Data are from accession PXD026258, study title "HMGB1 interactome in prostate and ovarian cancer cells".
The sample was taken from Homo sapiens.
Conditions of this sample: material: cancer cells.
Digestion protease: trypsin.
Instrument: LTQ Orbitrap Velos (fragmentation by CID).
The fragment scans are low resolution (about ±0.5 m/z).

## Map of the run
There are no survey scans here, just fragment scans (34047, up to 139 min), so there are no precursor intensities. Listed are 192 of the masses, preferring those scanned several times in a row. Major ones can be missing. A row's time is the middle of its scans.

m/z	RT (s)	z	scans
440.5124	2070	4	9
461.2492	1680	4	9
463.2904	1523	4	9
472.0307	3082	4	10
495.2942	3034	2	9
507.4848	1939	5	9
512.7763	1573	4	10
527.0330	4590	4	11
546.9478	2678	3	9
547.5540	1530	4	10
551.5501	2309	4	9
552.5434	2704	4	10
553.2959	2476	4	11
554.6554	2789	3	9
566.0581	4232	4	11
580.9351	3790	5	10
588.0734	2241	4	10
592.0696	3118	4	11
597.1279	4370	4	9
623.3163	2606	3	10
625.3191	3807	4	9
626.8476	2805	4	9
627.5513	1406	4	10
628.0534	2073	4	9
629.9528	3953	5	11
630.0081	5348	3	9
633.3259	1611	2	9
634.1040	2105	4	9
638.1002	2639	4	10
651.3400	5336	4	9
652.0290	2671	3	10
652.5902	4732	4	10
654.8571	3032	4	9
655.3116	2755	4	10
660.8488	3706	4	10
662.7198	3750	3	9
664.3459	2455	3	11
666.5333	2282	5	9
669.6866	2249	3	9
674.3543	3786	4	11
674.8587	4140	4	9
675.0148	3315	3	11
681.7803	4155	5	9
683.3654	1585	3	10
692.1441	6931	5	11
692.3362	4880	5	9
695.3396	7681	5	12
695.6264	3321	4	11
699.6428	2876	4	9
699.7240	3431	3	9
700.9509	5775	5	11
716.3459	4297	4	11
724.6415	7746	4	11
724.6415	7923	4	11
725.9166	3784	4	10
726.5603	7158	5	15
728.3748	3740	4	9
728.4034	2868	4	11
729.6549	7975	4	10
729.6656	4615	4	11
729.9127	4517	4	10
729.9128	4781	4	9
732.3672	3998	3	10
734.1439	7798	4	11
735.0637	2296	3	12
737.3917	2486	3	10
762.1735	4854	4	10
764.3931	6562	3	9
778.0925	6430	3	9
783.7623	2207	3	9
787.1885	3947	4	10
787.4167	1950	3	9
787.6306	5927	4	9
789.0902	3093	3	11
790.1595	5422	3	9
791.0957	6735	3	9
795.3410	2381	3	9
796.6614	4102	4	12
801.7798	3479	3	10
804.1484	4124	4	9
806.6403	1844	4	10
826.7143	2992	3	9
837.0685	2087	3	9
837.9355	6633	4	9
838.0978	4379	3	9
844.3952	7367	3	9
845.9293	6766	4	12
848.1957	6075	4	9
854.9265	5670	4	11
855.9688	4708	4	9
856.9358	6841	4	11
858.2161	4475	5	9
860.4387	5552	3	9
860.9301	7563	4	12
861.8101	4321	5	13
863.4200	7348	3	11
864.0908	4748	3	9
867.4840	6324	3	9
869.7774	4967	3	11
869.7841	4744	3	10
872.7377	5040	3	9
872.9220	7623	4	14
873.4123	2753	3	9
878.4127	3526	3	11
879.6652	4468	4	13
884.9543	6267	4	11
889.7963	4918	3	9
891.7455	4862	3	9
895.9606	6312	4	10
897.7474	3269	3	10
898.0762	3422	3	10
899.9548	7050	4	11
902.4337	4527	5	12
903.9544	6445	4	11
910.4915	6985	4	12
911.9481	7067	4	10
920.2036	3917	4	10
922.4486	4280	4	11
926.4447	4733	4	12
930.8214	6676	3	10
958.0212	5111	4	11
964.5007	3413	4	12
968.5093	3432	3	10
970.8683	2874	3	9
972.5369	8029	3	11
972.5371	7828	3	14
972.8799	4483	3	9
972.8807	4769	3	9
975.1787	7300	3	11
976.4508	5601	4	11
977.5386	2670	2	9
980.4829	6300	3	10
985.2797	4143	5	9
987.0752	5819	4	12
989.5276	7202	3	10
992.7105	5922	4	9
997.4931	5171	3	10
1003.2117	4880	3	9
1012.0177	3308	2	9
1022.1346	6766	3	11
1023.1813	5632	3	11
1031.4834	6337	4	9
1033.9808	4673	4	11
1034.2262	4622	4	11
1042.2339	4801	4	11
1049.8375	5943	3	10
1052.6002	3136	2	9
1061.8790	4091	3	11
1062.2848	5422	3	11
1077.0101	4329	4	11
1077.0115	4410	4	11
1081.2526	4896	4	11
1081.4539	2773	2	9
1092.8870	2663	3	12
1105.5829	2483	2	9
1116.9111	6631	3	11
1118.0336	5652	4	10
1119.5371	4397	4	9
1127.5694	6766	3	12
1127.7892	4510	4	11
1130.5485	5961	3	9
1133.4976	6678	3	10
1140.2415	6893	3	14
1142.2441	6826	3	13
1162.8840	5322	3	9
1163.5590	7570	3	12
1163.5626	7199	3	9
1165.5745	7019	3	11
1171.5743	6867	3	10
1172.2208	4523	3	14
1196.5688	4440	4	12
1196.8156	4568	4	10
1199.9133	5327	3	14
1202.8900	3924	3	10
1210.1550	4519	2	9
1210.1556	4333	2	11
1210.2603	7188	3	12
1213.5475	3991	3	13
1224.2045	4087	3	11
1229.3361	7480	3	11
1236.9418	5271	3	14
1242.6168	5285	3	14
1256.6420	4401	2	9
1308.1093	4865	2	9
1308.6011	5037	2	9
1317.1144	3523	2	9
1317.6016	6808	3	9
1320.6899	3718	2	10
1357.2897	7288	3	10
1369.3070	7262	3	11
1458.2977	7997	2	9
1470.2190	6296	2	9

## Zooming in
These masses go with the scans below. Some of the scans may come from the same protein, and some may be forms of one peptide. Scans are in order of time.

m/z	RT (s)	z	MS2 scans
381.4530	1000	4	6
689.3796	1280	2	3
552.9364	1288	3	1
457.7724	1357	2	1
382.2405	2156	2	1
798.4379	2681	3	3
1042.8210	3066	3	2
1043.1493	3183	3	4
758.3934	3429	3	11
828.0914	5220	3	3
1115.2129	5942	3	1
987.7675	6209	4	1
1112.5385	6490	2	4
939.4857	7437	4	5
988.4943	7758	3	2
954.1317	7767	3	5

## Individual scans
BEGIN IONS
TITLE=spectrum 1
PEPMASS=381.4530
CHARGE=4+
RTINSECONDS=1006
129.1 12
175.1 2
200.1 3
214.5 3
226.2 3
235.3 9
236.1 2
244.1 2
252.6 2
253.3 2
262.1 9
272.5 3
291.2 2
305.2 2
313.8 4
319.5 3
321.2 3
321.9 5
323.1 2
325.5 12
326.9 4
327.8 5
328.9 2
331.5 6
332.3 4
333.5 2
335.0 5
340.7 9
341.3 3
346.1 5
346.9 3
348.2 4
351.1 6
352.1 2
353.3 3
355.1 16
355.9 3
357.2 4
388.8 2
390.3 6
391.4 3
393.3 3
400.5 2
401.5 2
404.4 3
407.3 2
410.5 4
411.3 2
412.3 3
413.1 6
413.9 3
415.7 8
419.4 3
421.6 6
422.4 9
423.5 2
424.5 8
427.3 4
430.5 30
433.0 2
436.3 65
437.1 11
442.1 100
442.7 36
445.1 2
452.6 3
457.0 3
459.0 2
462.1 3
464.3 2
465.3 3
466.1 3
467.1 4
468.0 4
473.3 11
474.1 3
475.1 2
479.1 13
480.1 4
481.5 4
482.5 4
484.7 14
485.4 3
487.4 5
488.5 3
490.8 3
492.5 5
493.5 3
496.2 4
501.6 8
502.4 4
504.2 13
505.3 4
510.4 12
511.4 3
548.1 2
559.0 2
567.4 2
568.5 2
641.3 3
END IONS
What each peak is:
y2 +SR 262.1
y4 +NQ 504.2
y5 +H 641.3
y7(2+) +TT 422.4
y12(3+) 484.7
b2 +AK 200.1
b9(2+) 510.4
b6(2+) or b9(3+) 340.7
b8(2+) or y11(3+) 442.1
y4 isotope 505.3
Best match: AKSK(+14.02)NHTTHNQSR
Match confidence: 60%
Not ruled out: AK(+14.02)SKNHTTHNQSR (prob. 25%)
These differ only in where the modification sits.
Source protein: Large ribosomal subunit protein eL29 (RPL29, P47914)

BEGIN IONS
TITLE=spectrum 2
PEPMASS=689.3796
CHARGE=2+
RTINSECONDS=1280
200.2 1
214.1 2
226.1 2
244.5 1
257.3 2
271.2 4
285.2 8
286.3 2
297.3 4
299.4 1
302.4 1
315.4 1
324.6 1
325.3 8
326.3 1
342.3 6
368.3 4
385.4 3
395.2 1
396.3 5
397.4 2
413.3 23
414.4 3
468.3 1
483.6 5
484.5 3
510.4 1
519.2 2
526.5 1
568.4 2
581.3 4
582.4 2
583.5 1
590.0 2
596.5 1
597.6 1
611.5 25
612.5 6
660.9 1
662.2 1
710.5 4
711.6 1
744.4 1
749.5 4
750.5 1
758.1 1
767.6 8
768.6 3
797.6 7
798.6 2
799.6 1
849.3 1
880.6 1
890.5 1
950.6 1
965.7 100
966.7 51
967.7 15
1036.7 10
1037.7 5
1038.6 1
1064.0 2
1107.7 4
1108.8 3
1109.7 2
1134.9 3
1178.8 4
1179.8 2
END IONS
What each peak is:
y6 611.5
y7 +V 710.5
y8 +S 797.6
y10 +PA 965.7
y10(2+) 483.6
y11 +A 1036.7
y12 +A 1107.7
y13 +A 1178.8
y13(2+) 590.0
b3 +AQA 271.2
b4 +A 342.3
b5 +A 413.3
b9 767.6
y3-H2O 297.3
b4-NH3 325.3
b5-NH3 396.3
b9-H2O 749.5
a5 385.4
b5-NH3 isotope 397.4
b5 isotope 414.4
y6 isotope 612.5
y7 isotope 711.6
b9 isotope 768.6
y8 isotope 798.6
y10 isotope 966.7
y11 isotope 1037.7
y12 isotope 1108.8
y13 isotope 1179.8
Best match: AQAAAPASVPAQAPK
Match confidence: 99%
Source protein: Large ribosomal subunit protein eL29 (RPL29, P47914)

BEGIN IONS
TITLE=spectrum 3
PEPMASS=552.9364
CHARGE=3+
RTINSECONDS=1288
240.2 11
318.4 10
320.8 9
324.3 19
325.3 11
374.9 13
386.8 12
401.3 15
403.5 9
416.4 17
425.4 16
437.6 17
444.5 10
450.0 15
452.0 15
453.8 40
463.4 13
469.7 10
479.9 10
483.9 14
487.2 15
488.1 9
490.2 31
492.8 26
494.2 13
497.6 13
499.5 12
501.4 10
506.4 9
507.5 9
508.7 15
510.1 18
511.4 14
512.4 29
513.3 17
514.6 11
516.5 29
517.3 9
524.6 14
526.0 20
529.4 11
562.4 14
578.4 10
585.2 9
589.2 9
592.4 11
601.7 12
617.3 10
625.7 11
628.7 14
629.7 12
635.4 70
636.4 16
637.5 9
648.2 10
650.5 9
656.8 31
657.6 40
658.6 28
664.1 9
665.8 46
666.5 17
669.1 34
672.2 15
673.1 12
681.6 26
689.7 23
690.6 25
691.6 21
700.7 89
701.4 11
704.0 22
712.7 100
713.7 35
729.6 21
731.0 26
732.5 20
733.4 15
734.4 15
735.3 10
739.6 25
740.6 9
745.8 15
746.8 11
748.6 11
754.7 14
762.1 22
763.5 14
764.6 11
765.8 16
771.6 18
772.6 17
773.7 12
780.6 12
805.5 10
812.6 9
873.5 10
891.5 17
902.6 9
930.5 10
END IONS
What each peak is:
y5 578.4
y6 +G 635.4
y8 +GL 805.5
y8(2+) 403.5
y9(2+) +T 453.8
y10(2+) +D 511.4
y14(2+) 700.7
b14(2+) 690.6
Best match: EKGSFSDTGLGDGKMK
Match confidence: 99%
Source protein: Thyroid hormone receptor-associated protein 3 (THRAP3, Q9Y2W1)

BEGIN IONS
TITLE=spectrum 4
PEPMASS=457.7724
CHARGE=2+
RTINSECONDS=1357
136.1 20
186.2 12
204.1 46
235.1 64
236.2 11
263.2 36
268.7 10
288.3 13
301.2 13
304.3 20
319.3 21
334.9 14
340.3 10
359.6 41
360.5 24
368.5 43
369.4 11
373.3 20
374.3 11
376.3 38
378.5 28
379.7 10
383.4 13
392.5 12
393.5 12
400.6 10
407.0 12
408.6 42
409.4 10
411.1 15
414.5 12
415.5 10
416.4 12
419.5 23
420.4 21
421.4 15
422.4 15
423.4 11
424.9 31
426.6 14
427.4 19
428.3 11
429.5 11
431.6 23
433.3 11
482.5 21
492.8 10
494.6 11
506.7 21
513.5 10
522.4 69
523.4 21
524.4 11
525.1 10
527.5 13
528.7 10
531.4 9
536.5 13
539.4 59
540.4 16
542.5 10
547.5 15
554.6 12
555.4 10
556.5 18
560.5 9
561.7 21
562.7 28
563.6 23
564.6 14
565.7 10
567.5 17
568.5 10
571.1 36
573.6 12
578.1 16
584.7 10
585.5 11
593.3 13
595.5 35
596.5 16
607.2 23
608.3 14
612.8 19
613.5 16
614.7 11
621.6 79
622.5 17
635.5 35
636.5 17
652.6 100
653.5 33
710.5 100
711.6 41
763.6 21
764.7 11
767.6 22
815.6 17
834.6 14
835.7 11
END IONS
What each peak is:
y4 539.4
y5 +L 652.6
y6 +Y 815.6
y6(2+) 408.6
b2 +VY 263.2
a2 235.1
b3 or y3 376.3
immonium Y 136.1
y4 isotope 540.4
y5 isotope 653.5
Best match: VYLYTKK
Match confidence: 80%
Source protein: Large ribosomal subunit protein eL34 (RPL34, P49207), if the peptide is right

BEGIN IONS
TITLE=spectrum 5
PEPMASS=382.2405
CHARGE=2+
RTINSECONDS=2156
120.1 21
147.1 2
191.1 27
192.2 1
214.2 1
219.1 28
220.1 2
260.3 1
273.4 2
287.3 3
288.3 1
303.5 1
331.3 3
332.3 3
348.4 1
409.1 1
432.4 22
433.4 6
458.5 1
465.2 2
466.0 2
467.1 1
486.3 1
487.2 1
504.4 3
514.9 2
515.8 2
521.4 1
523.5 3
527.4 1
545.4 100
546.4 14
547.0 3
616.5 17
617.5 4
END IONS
What each peak is:
y3 +AIK 331.3
y4 +T 432.4
y5 +I 545.4
y6 +A 616.5
b2 +FA 219.1
b3 +I 332.3
b5 +TA 504.4
b6 +I 617.5
a2 191.1
y5 isotope 546.4
Best match: FAITAIK
Match confidence: 99%
Source protein: Small ribosomal subunit protein uS13 (RPS18, P62269)

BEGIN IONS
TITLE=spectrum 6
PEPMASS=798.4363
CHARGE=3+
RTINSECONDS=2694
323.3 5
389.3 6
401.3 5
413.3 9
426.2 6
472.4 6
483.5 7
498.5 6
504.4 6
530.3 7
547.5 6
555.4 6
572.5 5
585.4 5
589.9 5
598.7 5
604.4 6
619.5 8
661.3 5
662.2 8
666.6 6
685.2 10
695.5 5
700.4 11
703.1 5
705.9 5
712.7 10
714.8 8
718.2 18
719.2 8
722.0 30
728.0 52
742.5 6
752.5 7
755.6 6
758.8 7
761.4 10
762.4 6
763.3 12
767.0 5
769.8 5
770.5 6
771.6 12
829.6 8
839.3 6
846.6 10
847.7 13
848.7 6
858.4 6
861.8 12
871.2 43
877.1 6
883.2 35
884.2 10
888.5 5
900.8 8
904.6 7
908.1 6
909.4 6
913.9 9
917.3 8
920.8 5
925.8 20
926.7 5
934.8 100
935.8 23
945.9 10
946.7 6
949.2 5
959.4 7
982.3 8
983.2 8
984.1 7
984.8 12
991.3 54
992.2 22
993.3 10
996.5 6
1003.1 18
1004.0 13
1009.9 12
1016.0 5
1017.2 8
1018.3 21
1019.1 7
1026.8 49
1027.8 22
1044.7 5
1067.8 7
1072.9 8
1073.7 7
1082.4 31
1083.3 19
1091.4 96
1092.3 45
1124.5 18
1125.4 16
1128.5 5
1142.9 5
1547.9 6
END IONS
What each peak is:
y3 +NKK 389.3
y4 +D 504.4
y5 +D 619.5
y7 +KV 846.6
y8 +I 959.4
y14(2+) 847.7
y15(2+) +A 883.2
y16(2+) +C 934.8
y17(2+) +L 991.3
y18(2+) +A 1026.8
y19(2+) +E 1091.4
y19(3+) 728.0
b4 413.3
b7 +LCA 700.4
b11(2+) 604.4
b14 +NLI 1547.9
b17(2+) +KVD 945.9
b18(2+) +D 1003.1
b20(2+) +NK 1124.5
y6 or b13(2+) 718.2
b15-H2O(2+) or b8 829.6
Best match: LVEALCAEHQINLIKVDDNKK
Match confidence: 90%
Source protein: Small ribosomal subunit protein eS12 (RPS12, P25398)

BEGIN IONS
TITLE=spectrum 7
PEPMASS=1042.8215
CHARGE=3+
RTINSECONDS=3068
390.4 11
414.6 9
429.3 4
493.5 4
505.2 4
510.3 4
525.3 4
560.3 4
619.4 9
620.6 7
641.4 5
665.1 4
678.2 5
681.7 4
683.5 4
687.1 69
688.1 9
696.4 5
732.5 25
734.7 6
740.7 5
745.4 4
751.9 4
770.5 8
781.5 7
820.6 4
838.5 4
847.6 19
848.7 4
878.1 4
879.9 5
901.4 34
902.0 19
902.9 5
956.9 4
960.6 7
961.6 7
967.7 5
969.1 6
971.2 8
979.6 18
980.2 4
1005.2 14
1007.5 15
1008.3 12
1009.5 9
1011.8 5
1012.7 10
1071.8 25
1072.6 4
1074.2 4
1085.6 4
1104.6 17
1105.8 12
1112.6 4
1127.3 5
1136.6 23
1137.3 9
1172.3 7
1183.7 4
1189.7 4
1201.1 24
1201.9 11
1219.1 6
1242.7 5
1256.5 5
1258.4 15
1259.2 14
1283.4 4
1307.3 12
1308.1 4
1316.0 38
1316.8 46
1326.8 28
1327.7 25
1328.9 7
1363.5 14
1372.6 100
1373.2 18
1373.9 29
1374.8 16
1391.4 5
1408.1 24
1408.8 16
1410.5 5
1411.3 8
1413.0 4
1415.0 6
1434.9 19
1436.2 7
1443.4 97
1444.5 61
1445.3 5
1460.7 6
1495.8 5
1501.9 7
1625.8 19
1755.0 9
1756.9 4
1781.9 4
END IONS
What each peak is:
y4 390.4
y5 +D 505.2
y7 +GG 619.4
y8 +L 732.5
y9 +D 847.6
y10 +L 960.6
y12 +GS 1104.6
y15 +PGN 1372.6
y15(2+) 687.1
y16 +E 1501.9
y19(2+) +PAM 901.4
y21(2+) +GR 1007.5
y23(2+) +AG 1071.8
y26(2+) +DEE 1258.4
y27(2+) +D 1316.0
y29(2+) +AL 1408.1
y30(2+) +A 1443.4
y31(3+) +Q 1005.2
b13 1326.8
b16 +PAM 1625.8
b17 +E 1755.0
b17(2+) 878.1
b26(2+) 1283.4
b29(2+) +GDS 1413.0
b8-H2O 838.5
y9 isotope 848.7
b13 isotope 1327.7
Best match: LQAALDDEEAGGRPAMEPGNGSLDLGGDSAGR
Match confidence: 99%
Source protein: Heterogeneous nuclear ribonucleoprotein U (HNRNPU, Q00839)

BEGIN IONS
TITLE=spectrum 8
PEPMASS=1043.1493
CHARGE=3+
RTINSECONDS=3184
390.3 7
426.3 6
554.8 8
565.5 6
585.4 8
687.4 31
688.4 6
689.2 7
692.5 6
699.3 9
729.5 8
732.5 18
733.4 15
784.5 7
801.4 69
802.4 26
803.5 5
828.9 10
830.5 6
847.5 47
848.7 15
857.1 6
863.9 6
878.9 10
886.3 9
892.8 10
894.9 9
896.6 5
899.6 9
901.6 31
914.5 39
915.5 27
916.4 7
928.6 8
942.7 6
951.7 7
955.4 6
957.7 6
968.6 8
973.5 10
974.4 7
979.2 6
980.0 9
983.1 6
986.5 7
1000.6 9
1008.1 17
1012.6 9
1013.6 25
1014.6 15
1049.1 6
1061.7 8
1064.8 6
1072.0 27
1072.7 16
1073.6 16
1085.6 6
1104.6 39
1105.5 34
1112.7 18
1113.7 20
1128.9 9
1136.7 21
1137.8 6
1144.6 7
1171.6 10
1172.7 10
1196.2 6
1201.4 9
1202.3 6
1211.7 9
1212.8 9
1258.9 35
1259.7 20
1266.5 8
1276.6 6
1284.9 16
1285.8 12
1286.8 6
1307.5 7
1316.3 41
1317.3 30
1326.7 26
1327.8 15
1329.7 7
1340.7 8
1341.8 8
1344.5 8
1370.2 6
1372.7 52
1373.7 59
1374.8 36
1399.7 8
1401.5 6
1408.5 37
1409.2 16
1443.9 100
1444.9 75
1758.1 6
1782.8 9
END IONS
Against scan 7, the neutral mass is about 0.98 Da heavier. Shared peaks include that scan's y8, y9, y12, y15(2+), y19(2+), y23(2+), y27(2+) and y29(2+).
What each peak is:
y4 390.3
y8 732.5
y9 +D 847.5
y12 +GSL 1104.6
y14 +GN(+0.98) 1276.6
y15 +P 1373.7
y15(2+) 687.4
y19(2+) 901.6
y21(2+) +GR 1008.1
y23(2+) +AG 1072.0
y24(2+) +E 1136.7
y25(2+) +E 1201.4
y25(3+) 801.4
y26(2+) +D 1258.9
y27(2+) +D 1316.3
y28(2+) +L 1372.7
y29(2+) +A 1408.5
y30(2+) +A 1443.9
b11 1113.7
b13 +GR 1326.7
b20(2+) 1012.6
y9-NH3 830.5
y14-NH3 1259.7
b9-NH3 968.6
a11 1085.6
y9 isotope 848.7
y12 isotope 1105.5
b13 isotope 1327.8
y15 isotope 1374.8
Best match: LQAALDDEEAGGRPAMEPGN(+0.98)GSLDLGGDSAGR
Match confidence: 90%
Source protein: Heterogeneous nuclear ribonucleoprotein U (HNRNPU, Q00839)

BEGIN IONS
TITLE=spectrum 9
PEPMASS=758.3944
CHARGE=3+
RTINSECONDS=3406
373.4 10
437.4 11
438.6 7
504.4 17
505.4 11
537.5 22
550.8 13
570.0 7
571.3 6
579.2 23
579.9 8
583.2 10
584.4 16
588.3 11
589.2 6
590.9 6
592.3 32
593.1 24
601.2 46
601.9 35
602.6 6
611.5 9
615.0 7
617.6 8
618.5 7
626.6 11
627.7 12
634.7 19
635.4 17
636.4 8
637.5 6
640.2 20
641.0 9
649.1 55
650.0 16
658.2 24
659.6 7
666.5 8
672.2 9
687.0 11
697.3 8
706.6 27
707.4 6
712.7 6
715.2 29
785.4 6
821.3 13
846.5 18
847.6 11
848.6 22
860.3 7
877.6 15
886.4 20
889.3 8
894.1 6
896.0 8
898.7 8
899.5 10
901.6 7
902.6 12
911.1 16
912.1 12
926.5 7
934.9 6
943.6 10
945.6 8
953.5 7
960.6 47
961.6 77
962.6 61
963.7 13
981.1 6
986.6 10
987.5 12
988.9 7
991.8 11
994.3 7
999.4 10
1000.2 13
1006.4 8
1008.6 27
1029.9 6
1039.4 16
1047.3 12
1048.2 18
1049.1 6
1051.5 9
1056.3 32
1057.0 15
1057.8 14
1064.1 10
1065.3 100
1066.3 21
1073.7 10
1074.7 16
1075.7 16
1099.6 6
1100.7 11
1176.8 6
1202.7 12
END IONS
What each peak is: no ion series assigned
Best match: unknown

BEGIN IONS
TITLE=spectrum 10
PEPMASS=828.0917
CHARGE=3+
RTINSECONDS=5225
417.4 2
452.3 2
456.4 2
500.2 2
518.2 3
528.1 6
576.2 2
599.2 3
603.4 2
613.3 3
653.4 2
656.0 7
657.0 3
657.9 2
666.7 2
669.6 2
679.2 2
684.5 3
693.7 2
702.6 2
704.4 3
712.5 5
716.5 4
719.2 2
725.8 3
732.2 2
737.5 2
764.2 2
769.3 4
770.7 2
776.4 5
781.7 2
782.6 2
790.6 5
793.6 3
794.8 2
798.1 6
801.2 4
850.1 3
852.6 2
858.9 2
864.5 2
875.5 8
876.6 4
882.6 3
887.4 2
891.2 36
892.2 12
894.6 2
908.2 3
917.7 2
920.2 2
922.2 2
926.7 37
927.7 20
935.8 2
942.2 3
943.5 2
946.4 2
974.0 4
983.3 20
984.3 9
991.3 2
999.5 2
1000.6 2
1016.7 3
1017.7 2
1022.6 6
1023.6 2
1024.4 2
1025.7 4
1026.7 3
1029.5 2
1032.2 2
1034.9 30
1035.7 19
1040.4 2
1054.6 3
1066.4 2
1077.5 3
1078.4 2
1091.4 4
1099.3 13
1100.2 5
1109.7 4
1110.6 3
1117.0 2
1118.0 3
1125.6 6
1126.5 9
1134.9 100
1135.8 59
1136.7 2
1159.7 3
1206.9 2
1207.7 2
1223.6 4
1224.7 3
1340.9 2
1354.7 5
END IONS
What each peak is:
y10 1054.6
y11 +A 1125.6
y14(2+) +INA 712.5
y17(2+) +DEL 891.2
y18(2+) +A 926.7
y19(2+) +L 983.3
y20(2+) +C 1034.9
y21(2+) +E 1099.3
y22(2+) +A 1134.9
b5 518.2
b6-H2O 613.3
Best match: TIAECLADELINAAKGSSNSYAIK
Match confidence: 90%
Source protein: Small ribosomal subunit protein uS7 (RPS5, P46782)

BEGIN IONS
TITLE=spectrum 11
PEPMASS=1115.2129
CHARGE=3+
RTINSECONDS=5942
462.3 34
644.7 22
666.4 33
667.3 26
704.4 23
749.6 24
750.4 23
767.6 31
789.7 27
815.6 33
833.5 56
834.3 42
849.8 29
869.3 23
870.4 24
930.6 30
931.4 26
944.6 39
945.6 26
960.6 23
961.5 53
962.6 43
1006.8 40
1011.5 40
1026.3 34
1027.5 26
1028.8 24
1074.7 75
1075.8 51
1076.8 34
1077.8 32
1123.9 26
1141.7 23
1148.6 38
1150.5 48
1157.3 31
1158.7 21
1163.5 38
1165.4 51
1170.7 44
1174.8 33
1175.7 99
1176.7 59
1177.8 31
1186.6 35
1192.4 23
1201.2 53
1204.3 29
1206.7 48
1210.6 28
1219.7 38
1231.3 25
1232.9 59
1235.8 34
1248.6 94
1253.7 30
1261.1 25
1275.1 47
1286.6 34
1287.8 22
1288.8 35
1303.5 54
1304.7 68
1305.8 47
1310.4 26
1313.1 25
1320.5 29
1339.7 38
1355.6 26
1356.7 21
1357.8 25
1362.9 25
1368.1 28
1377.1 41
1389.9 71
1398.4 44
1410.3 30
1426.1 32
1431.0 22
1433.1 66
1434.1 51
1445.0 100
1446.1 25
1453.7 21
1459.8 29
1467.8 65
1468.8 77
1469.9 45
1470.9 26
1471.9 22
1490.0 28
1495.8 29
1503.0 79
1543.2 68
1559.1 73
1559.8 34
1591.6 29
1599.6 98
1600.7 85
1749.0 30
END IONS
What each peak is:
y4 462.3
y6 +EL 704.4
y7 +E 833.5
y8 +Q 961.5
y9 +L 1074.7
y10 +T 1175.7
y11 +E 1304.7
y12 +Y 1467.8
y19(2+) 1150.5
b22(2+) 1320.5
y10-NH3 1158.7
b12-NH3 1357.8
a13 1459.8
y9 isotope 1075.8
y10 isotope 1176.7
y11 isotope 1305.8
Best match: QVLDNLTMEKSDLEMQYETLQEELMALK via the M+1 peak
Match confidence: 55%
Not ruled out: QVLDN(+0.98)LTMEKSDLEMQYETLQEELMALK (prob. 20%); QVLDNLTMEKSDLEMQ(+0.98)YETLQEELMALK (prob. 5%); Q(+0.98)VLDNLTMEKSDLEMQYETLQEELMALK (prob. 5%)
Source protein: Keratin, type I cytoskeletal 9 (KRT9, P35527) (or a close relative), a common contaminant

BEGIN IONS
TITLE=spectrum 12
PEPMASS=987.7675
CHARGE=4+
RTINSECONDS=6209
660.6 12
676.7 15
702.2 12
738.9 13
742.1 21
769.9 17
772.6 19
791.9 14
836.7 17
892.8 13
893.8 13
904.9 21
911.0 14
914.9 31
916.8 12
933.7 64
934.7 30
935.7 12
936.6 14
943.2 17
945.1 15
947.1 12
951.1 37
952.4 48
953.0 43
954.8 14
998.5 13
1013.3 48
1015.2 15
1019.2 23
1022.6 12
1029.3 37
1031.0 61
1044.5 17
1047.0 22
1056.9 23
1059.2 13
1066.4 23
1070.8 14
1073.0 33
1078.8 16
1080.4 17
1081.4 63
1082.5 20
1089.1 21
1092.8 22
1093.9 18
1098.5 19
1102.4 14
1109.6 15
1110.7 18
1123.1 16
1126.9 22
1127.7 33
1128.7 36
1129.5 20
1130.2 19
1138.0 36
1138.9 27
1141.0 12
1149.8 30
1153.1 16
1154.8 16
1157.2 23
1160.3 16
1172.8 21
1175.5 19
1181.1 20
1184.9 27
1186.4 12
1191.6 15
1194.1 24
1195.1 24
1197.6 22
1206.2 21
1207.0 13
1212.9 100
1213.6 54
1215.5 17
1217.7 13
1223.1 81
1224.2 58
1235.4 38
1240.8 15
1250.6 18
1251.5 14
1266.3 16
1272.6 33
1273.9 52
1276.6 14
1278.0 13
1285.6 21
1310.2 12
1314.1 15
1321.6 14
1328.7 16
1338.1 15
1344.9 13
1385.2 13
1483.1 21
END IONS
What each peak is:
y7 933.7
y9 +GH 1127.7
y10 +L 1240.8
y17(2+) 1031.0
y18(2+) +T 1081.4
y19(2+) +L 1138.0
y20(2+) +I 1194.1
y21(2+) +G 1223.1
y22(2+) +V 1272.6
b11 1276.6
b19(2+) 1044.5
b20(2+) +D 1102.4
y7 isotope 934.7
Best match: TPNPANQYQFDKVGILTLSDYVLELGHPYLWVQK via the M+1 peak
Match confidence: 55%
Not ruled out: TPNPANQYQFDKVGILTLSDYVLELGHPYLWVQ(+0.98)K (prob. 15%)
Source protein: THO complex subunit 5 (THOC5, Q13769), if the peptide is right

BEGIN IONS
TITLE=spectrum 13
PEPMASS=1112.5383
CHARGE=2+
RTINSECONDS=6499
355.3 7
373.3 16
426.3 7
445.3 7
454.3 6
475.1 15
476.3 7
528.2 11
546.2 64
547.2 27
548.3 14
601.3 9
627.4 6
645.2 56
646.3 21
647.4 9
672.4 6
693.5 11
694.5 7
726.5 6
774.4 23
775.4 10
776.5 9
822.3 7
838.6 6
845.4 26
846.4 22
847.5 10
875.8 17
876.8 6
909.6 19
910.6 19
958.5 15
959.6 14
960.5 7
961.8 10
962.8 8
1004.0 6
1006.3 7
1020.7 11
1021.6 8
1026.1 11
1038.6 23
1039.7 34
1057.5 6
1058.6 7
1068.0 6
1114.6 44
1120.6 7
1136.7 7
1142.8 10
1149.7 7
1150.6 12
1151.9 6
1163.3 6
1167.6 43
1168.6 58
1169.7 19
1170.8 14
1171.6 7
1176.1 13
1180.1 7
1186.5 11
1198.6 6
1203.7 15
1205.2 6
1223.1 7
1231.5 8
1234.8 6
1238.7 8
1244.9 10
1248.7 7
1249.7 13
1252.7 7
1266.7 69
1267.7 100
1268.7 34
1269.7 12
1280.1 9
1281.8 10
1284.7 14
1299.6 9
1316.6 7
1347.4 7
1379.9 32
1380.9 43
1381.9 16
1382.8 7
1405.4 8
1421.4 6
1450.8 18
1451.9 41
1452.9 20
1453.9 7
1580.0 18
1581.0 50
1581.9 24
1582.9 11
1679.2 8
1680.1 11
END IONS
What each peak is:
y4 445.3
y6 +TF 693.5
y8 +SE 909.6
y9 +E 1038.6
y10 +E 1167.6
y11 +V 1266.7
y12 +I 1379.9
y13 +A 1450.8
y19(2+) 1026.1
b4 475.1
b5 +A 546.2
b6 +V 645.2
b7 +E 774.4
b8 +A 845.4
b9 +I 958.5
b10 +V 1057.5
b11 +E 1186.5
b19(2+) 1039.7
y10-H2O 1149.7
y10-NH3 1150.6
y11-H2O 1248.7
b5-H2O 528.2
b11-H2O 1168.6
b5 isotope 547.2
b6 isotope 646.3
b7 isotope 775.4
b11-H2O isotope 1169.7
Best match: (+42.01)-MEGDAVEAIVEESETFIKGK
Match confidence: 99%
Source protein: Transcriptional repressor CTCF (CTCF, P49711)

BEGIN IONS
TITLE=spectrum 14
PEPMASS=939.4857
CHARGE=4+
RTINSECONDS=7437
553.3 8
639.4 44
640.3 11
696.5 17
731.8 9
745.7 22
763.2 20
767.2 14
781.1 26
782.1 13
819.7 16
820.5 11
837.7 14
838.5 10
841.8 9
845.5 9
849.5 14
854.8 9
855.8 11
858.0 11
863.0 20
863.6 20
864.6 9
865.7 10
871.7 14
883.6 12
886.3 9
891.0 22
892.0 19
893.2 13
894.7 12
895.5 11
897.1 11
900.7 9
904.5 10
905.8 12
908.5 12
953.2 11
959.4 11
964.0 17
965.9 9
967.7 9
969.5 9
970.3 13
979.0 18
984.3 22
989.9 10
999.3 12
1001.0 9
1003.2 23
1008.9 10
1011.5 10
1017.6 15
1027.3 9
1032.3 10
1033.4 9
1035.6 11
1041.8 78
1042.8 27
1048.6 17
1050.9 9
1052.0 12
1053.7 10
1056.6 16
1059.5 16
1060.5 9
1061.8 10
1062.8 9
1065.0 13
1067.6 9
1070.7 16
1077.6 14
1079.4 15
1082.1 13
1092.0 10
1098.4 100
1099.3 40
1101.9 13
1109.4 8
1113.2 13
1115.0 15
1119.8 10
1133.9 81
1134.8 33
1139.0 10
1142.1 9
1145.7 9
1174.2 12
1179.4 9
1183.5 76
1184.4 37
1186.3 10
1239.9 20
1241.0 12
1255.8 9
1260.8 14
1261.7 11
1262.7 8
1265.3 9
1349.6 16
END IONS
What each peak is:
y9 1048.6
y17(2+) 984.3
y18(2+) +D 1041.8
y19(2+) +I 1098.4
y20(2+) +A 1133.9
y21(2+) +V 1183.5
y22(2+) +I 1239.9
b7 849.5
b11(2+) 639.4
b9 or b19(2+) 1059.5
Best match: QIHNQDLPLSMIVAIDEISLFLDTEVLSSDDRK
Match confidence: 90%
Source protein: Pogo transposable element with ZNF domain (POGZ, Q7Z3K3)

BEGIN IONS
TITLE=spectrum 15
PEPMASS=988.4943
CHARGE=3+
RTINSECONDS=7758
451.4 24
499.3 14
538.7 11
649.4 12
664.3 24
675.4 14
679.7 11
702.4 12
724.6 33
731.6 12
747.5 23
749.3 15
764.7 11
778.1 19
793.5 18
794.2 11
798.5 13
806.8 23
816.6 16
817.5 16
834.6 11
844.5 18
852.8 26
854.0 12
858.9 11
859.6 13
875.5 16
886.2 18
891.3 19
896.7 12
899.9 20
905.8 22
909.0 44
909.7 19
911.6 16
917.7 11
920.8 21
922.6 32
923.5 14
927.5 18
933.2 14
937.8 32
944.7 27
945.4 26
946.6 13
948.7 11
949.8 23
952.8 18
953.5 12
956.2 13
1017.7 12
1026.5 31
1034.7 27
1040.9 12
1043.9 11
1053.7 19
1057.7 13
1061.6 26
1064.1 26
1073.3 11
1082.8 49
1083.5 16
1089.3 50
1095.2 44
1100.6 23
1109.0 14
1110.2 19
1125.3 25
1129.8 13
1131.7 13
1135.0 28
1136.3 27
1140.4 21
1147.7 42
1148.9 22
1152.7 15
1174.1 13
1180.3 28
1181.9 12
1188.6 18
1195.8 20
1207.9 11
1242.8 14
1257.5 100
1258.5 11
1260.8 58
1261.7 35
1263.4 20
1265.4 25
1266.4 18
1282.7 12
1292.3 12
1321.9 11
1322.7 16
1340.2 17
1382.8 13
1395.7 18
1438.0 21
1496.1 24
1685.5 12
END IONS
What each peak is:
y3 +EFR 451.4
y6 +ENV 793.5
y7 +E 922.6
y8 +M 1053.7
y13(2+) 747.5
y15(2+) +PL 852.8
y16(2+) +L 909.0
b10 1147.7
b11 +L 1260.8
b17(2+) 920.8
b18(2+) +A 956.2
b22(2+) 1207.9
b23(2+) +V 1257.5
b24(2+) +E 1321.9
b11-H2O 1242.8
y21(2+) or y10 1195.8
y7 isotope 923.5
b10 isotope 1148.9
b11 isotope 1261.7
Best match: NTWGDFLEAILPLAVQAAMEENVEFR
Match confidence: 90%
Source protein: Ribosomal oxygenase 1 (RIOX1, Q9H6W3)

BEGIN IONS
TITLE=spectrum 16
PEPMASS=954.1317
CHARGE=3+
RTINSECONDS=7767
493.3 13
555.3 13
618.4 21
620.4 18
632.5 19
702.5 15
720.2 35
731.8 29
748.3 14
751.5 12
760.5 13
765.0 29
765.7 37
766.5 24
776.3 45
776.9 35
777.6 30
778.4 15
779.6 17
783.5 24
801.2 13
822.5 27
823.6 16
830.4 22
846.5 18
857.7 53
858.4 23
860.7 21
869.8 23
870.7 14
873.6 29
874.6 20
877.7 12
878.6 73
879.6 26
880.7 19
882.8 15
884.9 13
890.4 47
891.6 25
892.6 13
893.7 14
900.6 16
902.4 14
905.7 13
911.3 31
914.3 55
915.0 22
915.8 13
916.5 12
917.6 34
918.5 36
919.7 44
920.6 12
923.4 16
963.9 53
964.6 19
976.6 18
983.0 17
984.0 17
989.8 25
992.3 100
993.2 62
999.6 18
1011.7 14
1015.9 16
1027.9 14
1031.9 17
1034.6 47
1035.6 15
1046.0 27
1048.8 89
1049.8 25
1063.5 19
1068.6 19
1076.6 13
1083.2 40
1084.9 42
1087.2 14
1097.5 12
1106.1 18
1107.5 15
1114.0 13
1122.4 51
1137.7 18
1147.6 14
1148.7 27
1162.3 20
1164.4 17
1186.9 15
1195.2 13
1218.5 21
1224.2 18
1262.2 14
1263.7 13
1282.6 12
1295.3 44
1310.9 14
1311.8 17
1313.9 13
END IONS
What each peak is: no ion series assigned
Best match: none found

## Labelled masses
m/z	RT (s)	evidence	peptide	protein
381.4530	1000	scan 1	AKSK(+14.02)NHTTHNQSR (site uncertain)	RPL29
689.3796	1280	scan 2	AQAAAPASVPAQAPK	RPL29
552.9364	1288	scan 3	EKGSFSDTGLGDGKMK	THRAP3
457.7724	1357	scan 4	VYLYTKK (uncertain)	RPL34, if the peptide is right
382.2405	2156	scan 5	FAITAIK	RPS18
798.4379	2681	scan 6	LVEALCAEHQINLIKVDDNKK	RPS12
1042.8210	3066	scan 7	LQAALDDEEAGGRPAMEPGNGSLDLGGDSAGR	HNRNPU
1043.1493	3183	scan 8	LQAALDDEEAGGRPAMEPGN(+0.98)GSLDLGGDSAGR	HNRNPU
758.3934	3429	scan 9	unassigned	-
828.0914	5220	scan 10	TIAECLADELINAAKGSSNSYAIK	RPS5
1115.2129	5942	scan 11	QVLDNLTMEKSDLEMQYETLQEELMALK via the M+1 peak (modification uncertain)	KRT9 (or a close relative), a contaminant
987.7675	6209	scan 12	TPNPANQYQFDKVGILTLSDYVLELGHPYLWVQK via the M+1 peak (uncertain)	THOC5, if the peptide is right
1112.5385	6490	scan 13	(+42.01)-MEGDAVEAIVEESETFIKGK	CTCF
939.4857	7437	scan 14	QIHNQDLPLSMIVAIDEISLFLDTEVLSSDDRK	POGZ
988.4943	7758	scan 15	NTWGDFLEAILPLAVQAAMEENVEFR	RIOX1
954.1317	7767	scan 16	unassigned	-

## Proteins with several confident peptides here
- Scans 1 and 2: 2 peptides of Large ribosomal subunit protein eL29 (RPL29, P47914). These scans cover residues 2-14 and 135-149 of its 159 residues.